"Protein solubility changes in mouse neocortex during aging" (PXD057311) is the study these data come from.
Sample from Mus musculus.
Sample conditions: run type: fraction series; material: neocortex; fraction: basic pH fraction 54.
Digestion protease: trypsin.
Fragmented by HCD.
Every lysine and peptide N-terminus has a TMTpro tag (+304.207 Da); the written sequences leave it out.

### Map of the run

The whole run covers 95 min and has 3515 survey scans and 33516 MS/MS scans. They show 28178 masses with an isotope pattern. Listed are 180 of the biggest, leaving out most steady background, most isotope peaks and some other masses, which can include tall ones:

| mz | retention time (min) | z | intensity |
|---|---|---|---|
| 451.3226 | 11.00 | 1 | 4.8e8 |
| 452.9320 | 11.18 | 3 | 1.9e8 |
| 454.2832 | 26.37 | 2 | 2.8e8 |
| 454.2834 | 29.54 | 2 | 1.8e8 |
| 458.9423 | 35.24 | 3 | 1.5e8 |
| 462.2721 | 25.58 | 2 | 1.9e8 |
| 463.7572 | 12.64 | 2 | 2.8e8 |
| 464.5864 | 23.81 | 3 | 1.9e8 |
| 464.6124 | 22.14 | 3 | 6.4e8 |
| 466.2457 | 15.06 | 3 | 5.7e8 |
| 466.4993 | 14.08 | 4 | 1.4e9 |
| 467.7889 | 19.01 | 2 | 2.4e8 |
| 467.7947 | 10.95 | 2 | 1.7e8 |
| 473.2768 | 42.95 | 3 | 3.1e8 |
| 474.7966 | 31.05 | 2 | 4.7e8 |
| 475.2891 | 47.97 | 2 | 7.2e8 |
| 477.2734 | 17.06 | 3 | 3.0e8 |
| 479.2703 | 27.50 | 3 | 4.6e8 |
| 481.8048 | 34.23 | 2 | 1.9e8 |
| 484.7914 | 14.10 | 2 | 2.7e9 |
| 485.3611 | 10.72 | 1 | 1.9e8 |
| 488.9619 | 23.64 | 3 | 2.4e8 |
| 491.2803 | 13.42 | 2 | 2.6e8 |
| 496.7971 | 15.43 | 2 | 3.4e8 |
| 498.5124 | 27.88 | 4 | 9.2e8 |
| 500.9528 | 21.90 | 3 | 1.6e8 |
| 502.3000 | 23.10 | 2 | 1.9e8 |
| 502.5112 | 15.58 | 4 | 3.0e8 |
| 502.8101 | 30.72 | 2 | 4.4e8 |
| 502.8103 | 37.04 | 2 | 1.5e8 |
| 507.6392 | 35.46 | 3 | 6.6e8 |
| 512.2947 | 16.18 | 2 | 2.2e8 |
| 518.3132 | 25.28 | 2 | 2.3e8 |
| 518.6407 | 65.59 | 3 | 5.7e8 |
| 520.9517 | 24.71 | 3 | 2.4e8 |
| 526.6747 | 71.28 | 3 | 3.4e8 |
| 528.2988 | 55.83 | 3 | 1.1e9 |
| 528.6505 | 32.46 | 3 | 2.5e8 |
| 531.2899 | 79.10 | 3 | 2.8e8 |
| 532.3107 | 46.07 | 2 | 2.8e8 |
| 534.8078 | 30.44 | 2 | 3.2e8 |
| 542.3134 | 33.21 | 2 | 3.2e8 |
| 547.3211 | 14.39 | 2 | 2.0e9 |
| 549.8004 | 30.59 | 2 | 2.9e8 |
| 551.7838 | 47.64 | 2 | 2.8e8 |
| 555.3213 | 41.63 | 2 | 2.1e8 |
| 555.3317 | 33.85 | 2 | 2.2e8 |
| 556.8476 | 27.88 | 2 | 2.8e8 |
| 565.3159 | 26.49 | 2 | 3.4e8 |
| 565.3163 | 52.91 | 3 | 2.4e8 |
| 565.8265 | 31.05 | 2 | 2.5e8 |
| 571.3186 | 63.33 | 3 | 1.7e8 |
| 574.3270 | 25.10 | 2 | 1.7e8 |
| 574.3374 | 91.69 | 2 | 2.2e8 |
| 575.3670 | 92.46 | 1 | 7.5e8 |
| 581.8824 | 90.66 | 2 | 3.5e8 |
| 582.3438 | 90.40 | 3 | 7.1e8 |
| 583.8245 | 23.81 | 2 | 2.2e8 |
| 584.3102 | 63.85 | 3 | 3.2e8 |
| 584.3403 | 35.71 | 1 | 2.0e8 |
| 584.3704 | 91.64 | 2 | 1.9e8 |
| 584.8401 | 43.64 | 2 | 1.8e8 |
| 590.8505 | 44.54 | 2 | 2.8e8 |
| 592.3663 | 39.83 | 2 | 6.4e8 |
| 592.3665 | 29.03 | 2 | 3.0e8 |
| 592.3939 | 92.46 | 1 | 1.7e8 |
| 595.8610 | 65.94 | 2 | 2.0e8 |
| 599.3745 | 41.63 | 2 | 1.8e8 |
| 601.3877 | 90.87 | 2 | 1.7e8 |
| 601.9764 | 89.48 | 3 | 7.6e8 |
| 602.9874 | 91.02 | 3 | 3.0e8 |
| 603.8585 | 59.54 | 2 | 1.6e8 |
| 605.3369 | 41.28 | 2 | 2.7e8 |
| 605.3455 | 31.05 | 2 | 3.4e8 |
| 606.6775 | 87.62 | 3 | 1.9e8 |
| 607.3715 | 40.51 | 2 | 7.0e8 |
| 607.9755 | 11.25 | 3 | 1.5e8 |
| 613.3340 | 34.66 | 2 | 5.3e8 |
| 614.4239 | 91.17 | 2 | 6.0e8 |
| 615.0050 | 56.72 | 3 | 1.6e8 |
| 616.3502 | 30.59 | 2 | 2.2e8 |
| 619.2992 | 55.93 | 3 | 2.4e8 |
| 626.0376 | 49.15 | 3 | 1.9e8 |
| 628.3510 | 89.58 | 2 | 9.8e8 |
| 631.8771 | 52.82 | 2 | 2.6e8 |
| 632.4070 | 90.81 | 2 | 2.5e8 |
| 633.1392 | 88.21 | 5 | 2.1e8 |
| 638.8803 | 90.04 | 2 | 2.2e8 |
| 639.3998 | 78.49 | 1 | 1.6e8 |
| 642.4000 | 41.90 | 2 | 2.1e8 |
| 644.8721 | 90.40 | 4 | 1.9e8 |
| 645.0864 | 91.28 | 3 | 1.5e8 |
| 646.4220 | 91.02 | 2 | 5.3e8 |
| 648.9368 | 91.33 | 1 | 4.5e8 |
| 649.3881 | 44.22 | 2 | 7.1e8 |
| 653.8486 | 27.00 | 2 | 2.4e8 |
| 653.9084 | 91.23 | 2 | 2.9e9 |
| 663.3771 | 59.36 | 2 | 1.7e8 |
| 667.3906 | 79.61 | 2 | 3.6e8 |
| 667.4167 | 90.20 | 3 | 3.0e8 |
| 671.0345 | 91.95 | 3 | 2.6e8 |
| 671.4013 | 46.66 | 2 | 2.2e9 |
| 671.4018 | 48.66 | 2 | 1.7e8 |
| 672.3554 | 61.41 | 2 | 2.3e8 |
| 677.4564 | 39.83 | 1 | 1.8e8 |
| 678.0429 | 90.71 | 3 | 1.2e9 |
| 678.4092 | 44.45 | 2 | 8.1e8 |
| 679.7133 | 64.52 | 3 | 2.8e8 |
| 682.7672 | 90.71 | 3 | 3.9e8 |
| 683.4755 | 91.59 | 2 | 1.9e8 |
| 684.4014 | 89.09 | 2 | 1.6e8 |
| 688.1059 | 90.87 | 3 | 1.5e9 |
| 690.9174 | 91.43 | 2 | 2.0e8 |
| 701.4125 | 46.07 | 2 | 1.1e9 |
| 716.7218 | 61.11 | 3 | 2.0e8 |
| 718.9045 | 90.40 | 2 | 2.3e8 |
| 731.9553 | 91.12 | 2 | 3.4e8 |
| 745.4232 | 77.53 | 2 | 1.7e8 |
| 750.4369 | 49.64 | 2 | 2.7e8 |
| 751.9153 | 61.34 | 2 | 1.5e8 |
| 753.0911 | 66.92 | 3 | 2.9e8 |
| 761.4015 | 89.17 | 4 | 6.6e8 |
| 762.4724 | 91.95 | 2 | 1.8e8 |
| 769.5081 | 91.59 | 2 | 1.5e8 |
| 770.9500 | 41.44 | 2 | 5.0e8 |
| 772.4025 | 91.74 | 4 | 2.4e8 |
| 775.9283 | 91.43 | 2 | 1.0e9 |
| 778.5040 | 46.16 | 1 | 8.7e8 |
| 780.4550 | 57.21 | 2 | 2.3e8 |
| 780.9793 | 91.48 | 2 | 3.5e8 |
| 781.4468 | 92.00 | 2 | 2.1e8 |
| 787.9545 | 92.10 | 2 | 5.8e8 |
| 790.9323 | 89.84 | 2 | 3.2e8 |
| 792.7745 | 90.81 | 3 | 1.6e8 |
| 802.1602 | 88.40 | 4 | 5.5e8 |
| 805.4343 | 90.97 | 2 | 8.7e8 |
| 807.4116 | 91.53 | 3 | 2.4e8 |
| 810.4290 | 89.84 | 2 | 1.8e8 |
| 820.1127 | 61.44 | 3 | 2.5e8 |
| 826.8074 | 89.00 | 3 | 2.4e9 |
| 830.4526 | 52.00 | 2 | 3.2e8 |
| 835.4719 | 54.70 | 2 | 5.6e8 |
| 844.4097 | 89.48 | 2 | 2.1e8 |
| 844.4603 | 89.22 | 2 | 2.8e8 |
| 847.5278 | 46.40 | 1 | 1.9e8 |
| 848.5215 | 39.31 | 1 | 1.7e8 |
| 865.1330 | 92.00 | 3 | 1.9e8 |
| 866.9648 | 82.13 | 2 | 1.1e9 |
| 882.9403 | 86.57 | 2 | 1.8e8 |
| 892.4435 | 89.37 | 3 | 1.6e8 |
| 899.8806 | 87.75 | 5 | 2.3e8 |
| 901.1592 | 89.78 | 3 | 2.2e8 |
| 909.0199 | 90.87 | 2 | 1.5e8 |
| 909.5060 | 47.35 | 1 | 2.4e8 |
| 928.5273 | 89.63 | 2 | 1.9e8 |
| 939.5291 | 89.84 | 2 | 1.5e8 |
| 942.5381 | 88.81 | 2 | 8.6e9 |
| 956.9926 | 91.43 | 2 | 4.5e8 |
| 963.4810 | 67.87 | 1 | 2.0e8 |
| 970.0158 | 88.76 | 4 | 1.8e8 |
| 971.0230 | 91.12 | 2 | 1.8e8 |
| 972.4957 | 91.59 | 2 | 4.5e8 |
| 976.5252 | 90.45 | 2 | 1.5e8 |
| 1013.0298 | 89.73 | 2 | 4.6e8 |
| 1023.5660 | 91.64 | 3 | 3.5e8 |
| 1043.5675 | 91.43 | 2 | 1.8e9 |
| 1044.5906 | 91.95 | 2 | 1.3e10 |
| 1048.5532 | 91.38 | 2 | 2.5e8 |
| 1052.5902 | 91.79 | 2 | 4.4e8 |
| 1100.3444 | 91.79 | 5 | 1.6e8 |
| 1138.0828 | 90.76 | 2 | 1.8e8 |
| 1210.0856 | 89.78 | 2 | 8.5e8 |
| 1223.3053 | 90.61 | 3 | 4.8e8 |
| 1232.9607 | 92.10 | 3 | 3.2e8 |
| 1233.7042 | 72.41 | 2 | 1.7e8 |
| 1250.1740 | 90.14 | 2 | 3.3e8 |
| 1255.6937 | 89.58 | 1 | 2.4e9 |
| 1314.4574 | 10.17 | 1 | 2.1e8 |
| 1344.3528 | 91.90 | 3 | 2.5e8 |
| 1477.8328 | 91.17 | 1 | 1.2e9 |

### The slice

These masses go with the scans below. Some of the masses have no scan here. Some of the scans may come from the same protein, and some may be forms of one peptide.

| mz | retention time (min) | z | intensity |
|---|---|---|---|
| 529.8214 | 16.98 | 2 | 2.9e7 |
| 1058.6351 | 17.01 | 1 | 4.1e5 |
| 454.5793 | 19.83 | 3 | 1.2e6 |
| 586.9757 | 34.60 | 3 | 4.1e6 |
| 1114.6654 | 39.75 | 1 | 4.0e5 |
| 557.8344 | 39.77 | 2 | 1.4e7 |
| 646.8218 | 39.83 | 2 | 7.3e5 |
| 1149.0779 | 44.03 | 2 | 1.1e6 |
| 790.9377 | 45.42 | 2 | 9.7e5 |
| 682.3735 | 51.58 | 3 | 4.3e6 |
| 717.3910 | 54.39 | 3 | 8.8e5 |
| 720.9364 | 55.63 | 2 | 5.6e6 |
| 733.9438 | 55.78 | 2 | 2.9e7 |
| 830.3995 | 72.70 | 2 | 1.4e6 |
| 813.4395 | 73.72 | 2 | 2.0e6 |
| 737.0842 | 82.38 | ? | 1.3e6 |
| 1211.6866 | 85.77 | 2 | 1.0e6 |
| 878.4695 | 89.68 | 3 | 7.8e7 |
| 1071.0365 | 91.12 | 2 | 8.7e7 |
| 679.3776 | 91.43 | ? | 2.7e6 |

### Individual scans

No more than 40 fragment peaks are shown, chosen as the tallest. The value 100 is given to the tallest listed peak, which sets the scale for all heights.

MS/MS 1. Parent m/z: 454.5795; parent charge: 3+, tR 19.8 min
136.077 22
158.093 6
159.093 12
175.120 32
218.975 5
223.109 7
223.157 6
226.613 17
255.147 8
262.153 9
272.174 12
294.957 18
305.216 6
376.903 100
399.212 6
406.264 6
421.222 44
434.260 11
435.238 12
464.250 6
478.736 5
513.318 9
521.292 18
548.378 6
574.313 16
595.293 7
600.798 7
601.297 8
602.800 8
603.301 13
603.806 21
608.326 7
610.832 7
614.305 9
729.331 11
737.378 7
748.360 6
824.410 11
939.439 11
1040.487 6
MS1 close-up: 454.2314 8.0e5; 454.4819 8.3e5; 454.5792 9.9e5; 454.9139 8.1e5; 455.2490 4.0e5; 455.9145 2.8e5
Ion assignments:
175.12  y1
272.17  y2
435.24  y3
421.22  y6^2
478.74  y7^2
406.26  b1
521.29  b2
608.33  b3
464.25  b5^2
158.09  y1-NH3
255.15  y2-NH3
574.31  y4-NH3
737.38  y5-NH3
824.41  y6-NH3
939.44  y7-NH3
136.08  Y immonium
305.22  tag ion
Top candidate: TDSYRYPR
Certainty: very high, 99%

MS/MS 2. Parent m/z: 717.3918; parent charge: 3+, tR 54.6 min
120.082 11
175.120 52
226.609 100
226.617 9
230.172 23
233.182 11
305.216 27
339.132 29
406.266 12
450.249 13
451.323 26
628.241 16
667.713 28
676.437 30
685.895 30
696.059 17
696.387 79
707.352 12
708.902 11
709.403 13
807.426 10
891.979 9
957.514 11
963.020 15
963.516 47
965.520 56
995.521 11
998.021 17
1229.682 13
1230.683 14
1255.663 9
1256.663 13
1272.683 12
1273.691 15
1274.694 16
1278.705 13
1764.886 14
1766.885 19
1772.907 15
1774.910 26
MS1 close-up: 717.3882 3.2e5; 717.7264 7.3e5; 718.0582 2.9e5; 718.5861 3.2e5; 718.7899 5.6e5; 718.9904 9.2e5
Ion assignments:
175.12  y1
450.25  y3
707.35  y5
406.27  b1
120.08  F immonium
305.22  tag ion
Top candidate: TTEM(ox)EKVQEFQR
Certainty: high, 90%

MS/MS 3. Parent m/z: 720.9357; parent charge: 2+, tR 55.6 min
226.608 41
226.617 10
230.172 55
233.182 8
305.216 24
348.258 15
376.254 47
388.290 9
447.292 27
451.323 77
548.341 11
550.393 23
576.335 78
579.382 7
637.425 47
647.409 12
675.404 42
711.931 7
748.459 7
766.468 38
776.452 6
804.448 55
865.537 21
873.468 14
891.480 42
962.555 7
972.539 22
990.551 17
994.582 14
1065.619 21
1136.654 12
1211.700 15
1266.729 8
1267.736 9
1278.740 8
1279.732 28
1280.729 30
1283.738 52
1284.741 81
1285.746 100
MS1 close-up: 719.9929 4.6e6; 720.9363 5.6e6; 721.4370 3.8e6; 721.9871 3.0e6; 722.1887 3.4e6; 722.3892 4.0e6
Ion assignments:
451.32  y1
550.39  y2
637.43  y3
766.47  y4
865.54  y5
994.58  y6
1065.62  y7
376.25  b1
447.29  b2
576.34  b3
675.40  b4
804.45  b5
891.48  b6
990.55  b7
748.46  y4-H2O
873.47  b6-H2O
972.54  b7-H2O
348.26  a1
548.34  a3
647.41  a4
776.45  a5
962.56  a7
711.93  parent-H2O^2
305.22  tag ion
Top candidate: AAEVESVK
Certainty: very high, 99%

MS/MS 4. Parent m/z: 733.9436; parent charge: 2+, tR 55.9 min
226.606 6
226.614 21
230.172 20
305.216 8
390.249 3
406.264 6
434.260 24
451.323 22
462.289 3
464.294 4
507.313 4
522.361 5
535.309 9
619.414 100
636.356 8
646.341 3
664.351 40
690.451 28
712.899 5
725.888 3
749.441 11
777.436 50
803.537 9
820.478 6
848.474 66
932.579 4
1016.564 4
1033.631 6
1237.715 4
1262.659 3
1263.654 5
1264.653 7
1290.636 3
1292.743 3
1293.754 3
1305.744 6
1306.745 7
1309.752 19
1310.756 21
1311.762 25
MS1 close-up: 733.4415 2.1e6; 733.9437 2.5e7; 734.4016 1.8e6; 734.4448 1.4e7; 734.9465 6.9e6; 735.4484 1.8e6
Ion assignments:
451.32  y1
522.36  y2
619.41  y3
690.45  y4
803.54  y5
932.58  y6
1033.63  y7
434.26  b1
535.31  b2
664.35  b3
777.44  b4
848.47  b5
1016.56  b7
646.34  b3-H2O
406.26  a1
507.31  a2
636.36  a3
749.44  a4
820.48  a5
305.22  tag ion
Top candidate: ETELAPAK
Certainty: very high, 99%

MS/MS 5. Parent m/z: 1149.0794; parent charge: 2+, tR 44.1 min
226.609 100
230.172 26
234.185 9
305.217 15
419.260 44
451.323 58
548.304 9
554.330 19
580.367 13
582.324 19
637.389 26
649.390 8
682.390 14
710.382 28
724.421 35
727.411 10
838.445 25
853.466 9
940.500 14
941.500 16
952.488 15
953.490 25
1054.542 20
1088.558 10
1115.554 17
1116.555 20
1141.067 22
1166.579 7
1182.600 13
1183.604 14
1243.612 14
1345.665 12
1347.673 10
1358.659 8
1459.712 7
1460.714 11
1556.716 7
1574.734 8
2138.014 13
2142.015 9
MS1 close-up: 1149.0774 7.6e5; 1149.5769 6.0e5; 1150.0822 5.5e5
Ion assignments:
451.32  y1
580.37  y2
637.39  y3
724.42  y4
853.47  y5
940.50  y6
1054.54  y7
1182.60  y8
1345.67  y9
1459.71  y10
419.26  b1
582.32  b2
710.38  b3
838.45  b4
952.49  b5
1115.55  b6
1243.61  b7
1556.72  b10-NH3
554.33  a2
682.39  a3
305.22  tag ion
941.50  y6 isotope
1116.56  b6 isotope
1183.60  y8 isotope
1460.71  y10 isotope
Top candidate: NYQQNYQNSESGEK
Certainty: very high, 99%

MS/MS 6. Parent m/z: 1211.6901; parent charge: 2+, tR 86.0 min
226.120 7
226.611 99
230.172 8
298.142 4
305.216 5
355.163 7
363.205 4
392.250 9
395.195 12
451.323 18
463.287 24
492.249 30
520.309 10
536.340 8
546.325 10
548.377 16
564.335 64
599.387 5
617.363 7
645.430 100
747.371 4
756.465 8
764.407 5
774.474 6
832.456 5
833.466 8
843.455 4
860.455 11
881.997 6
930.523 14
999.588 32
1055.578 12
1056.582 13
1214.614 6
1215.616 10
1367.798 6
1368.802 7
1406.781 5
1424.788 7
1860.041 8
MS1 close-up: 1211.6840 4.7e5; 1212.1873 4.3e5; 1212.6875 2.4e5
Ion assignments:
451.32  y1
548.38  y2
645.43  y3
774.47  y4
999.59  y6
1367.80  y10
392.25  b1
463.29  b2
564.34  b3
1055.58  b8
756.47  y4-H2O
546.33  b3-H2O
536.34  a3
226.12  int(PQ)
298.14  int(PAE)
355.16  int(PQE)
363.21  int(PPPA)
395.20  int(PPAE)
492.25  int(PPPAE)
305.22  tag ion
1056.58  b8 isotope
1368.80  y10 isotope
Top candidate: SATPPPAEPASLPQEPPK
Certainty: very high, 99%

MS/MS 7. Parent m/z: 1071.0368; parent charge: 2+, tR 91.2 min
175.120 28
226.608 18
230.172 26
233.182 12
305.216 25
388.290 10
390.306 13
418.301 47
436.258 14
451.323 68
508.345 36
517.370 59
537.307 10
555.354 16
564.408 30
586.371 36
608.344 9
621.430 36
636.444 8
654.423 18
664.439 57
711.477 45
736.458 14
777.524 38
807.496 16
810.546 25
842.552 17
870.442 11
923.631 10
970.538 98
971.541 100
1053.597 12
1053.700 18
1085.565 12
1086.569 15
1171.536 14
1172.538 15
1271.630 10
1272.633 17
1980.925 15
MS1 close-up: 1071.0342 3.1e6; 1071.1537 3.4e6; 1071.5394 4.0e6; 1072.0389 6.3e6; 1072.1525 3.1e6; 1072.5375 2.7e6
Ion assignments:
175.12  y1
586.37  y5
970.54  y9
1085.57  y10
1271.63  y12
436.26  b1
537.31  b2
608.34  b3
870.44  b5
1171.54  b8
305.22  tag ion
971.54  y9 isotope
1086.57  y10 isotope
1172.54  b8 isotope
Top candidate: MTAFDADDPATDNALLR
Certainty: very high, 99%

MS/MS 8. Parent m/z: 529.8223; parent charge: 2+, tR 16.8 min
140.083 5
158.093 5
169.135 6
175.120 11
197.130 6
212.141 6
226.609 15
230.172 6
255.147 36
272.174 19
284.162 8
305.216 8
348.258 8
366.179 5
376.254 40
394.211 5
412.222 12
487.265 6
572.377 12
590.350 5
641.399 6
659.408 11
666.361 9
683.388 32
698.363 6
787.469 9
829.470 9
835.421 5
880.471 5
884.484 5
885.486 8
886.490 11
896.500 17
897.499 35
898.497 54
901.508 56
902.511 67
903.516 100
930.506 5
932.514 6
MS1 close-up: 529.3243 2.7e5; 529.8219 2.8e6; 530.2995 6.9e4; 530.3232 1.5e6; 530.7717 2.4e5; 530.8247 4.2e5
Ion assignments:
175.12  y1
272.17  y2
487.27  y4
683.39  y6
376.25  b1
572.38  b3
659.41  b4
787.47  b5
158.09  y1-NH3
255.15  y2-NH3
666.36  y6-NH3
641.40  b4-H2O
348.26  a1
284.16  int(PVS)
412.22  int(PVSQ)
305.22  tag ion
Top candidate: APVSQPR
Certainty: very high, 99%

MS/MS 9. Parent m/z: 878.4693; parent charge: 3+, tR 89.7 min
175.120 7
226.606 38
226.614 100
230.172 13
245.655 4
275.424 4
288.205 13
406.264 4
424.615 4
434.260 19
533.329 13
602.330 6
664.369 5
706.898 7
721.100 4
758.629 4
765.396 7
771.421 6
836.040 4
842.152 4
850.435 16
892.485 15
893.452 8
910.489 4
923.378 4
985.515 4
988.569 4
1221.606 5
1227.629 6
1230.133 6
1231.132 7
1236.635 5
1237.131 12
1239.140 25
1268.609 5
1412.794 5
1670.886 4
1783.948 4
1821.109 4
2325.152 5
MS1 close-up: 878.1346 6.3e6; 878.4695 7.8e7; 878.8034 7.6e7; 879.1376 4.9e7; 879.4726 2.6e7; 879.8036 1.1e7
Ion assignments:
175.12  y1
288.21  y2
602.33  y5
893.45  y7
1412.79  y9
706.90  y9^2
771.42  y10^2
1670.89  y11
1783.95  y12
892.49  y12^2
985.52  y14^2
434.26  b1
533.33  b2
664.37  b3
850.44  b5
1221.61  b8
1230.13  b16^2
406.26  a1
Top candidate: EVMADLEESKYQNAELR
Certainty: very high, 99%

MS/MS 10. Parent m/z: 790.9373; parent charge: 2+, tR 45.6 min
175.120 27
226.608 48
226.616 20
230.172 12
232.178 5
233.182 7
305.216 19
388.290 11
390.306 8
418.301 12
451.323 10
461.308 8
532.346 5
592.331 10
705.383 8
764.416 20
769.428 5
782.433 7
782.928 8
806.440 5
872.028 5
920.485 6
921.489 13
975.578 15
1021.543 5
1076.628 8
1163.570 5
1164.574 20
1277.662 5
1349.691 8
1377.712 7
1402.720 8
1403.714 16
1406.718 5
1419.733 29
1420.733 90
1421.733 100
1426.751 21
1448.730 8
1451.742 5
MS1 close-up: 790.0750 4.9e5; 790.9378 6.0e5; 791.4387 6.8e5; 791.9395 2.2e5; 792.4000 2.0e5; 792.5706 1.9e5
Ion assignments:
175.12  y1
806.44  y8
920.49  y9
1163.57  y11
418.30  b1
532.35  b2
390.31  a1
305.22  tag ion
Top candidate: INENTGSVSVTR
Certainty: high, 90%

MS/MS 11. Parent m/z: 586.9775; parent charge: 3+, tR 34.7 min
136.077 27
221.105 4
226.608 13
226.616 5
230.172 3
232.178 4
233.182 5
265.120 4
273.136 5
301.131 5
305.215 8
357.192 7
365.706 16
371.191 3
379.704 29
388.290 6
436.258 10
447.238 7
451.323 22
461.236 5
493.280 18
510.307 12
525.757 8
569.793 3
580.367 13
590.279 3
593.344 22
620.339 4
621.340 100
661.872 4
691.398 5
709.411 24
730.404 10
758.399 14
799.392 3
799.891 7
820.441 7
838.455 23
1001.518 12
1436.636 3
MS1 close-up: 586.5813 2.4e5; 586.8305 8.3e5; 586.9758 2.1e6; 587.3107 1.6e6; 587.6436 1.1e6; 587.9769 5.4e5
Ion assignments:
451.32  y1
580.37  y2
709.41  y3
838.46  y4
1001.52  y5
569.79  y6^2
436.26  b1
493.28  b2
621.34  b3
758.40  b4
379.70  b4^2
461.24  b5^2
525.76  b6^2
590.28  b7^2
691.40  y3-H2O
820.44  y4-H2O
371.19  b4-NH3^2
593.34  a3
730.40  a4
273.14  int(HY-CO)
301.13  int(HY)
136.08  Y immonium
305.22  tag ion
Top candidate: MGQHYEEEK
Certainty: very high, 99%

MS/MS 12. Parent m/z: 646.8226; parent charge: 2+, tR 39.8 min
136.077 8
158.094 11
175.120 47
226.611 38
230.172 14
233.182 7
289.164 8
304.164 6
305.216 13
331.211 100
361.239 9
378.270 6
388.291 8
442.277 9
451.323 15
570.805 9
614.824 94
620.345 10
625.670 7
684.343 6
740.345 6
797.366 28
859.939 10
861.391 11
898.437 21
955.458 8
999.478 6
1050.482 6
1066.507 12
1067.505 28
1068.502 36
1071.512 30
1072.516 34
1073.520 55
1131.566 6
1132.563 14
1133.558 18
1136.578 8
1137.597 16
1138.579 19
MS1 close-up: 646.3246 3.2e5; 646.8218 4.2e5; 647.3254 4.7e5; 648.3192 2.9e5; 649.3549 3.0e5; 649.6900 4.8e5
Ion assignments:
175.12  y1
331.21  y3
740.35  y6
684.34  b3
158.09  y1-NH3
955.46  b6-CH4SO
378.27  a1
614.82  parent-CH4SO^2
136.08  Y immonium
305.22  tag ion
Top candidate: TM(ox)MYDGVR
Certainty: high, 85%
Lower-ranked matches: TMM(ox)YDGVR, very low, 10%

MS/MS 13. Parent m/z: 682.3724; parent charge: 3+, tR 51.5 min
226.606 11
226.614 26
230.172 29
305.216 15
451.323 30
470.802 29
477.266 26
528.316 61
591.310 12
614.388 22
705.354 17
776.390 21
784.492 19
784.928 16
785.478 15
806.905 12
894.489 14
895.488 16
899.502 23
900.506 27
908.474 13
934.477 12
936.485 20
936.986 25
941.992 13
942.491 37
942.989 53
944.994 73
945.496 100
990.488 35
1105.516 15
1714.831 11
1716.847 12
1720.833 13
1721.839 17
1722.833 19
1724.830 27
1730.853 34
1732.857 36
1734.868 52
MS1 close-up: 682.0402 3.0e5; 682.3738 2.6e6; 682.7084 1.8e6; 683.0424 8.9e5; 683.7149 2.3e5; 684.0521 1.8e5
Ion assignments:
451.32  y1
614.39  y2
784.49  y4
470.80  y5^2
528.32  y6^2
784.93  y11^2
477.27  b2
591.31  b3
705.35  b4
776.39  b5
990.49  b7
1105.52  b8
305.22  tag ion
Top candidate: GDNNAVDDRGLYK
Certainty: very high, 99%

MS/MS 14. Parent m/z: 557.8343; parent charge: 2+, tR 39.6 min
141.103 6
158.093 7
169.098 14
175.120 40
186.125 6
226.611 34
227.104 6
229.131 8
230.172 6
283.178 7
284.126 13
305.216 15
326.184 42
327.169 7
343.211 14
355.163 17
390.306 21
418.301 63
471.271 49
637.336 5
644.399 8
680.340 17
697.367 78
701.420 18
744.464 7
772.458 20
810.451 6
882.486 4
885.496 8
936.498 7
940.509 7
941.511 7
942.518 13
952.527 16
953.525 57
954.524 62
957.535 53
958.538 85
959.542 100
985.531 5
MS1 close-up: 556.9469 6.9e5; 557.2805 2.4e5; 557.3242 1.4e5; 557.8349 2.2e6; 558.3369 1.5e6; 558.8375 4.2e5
Ion assignments:
175.12  y1
343.21  y3
471.27  y5
697.37  y7
418.30  b1
644.40  b3
701.42  b4
772.46  b5
158.09  y1-NH3
229.13  y2-NH3
326.18  y3-NH3
680.34  y7-NH3
390.31  a1
744.46  a5
141.10  int(AP-CO)
169.10  int(AP)
227.10  int(PE)
284.13  int(PEG)
355.16  int(PEGA)
305.22  tag ion
Top candidate: LPEGAPAR
Certainty: very high, 99%

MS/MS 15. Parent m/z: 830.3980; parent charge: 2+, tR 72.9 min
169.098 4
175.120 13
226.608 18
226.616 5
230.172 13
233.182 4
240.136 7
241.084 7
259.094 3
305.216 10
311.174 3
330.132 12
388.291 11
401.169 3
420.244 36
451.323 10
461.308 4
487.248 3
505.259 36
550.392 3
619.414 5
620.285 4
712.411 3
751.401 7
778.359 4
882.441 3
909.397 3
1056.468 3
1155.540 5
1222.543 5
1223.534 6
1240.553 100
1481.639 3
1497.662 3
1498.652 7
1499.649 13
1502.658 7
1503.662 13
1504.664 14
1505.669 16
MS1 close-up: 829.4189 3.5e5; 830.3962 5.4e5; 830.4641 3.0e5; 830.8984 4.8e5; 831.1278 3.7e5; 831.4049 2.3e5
Ion assignments:
175.12  y1
505.26  y4
620.29  y5
778.36  y7
909.40  y8
1056.47  y9
1240.55  y11
420.24  b1
751.40  b4
882.44  b5
1155.54  b8
487.25  y4-H2O
1222.54  y11-H2O
1223.53  y11-NH3
305.22  tag ion
Top candidate: DPSFMASDQMAR
Certainty: very high, 99%

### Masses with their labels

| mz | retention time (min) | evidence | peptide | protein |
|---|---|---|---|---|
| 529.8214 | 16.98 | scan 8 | APVSQPR | G3bp2 |
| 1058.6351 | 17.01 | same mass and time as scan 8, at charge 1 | APVSQPR | G3bp2 |
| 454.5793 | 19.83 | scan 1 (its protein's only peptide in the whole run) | TDSYRYPR | Dpp9 (rests on one peptide) |
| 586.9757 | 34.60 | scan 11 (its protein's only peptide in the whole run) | MGQHYEEEK | Begain (rests on one peptide) |
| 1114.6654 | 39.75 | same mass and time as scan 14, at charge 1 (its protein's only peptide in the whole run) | LPEGAPAR | Kbtbd11 (rests on one peptide) |
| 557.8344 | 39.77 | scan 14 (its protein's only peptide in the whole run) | LPEGAPAR | Kbtbd11 (rests on one peptide) |
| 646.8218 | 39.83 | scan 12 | TM(ox)MYDGVR (site uncertain) | Ralbp1 |
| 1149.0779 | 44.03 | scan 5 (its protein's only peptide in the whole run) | NYQQNYQNSESGEK | Ybx1 (rests on one peptide) |
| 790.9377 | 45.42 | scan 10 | INENTGSVSVTR | Cdh13 |
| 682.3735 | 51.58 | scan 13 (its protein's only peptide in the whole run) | GDNNAVDDRGLYK | Sec11a (rests on one peptide) |
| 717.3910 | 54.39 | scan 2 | TTEM(ox)EKVQEFQR | Ralbp1 |
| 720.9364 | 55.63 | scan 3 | AAEVESVK | Map4 |
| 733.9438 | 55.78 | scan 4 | ETELAPAK | Map4 |
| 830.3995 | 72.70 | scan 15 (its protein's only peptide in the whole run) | DPSFMASDQMAR | Pcdh17 (rests on one peptide) |
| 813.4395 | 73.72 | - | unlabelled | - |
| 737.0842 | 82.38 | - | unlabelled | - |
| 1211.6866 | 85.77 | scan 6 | SATPPPAEPASLPQEPPK | G3bp2 |
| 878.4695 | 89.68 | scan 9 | EVMADLEESKYQNAELR | Ampd2 |
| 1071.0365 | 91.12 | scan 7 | MTAFDADDPATDNALLR | Cdh13 |
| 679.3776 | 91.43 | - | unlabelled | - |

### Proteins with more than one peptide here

- Scans 2 and 12: 2 peptides of RalA-binding protein 1 (Ralbp1, Q62172). These scans cover residues 201-208 and 294-305 of its 648 residues.
- Scans 3 and 4: 2 peptides of Microtubule-associated protein 4 (Map4, P27546). These scans cover residues 226-233 and 370-377 of its 1125 residues.
- Scans 6 and 8: 2 peptides of Ras GTPase-activating protein-binding protein 2 (G3bp2, P97379). These scans cover residues 225-242 and 271-277 of its 482 residues.
- Scans 7 and 10: 2 peptides of Cadherin-13 (Cdh13, Q9WTR5). These scans cover residues 190-201 and 267-283 of its 714 residues.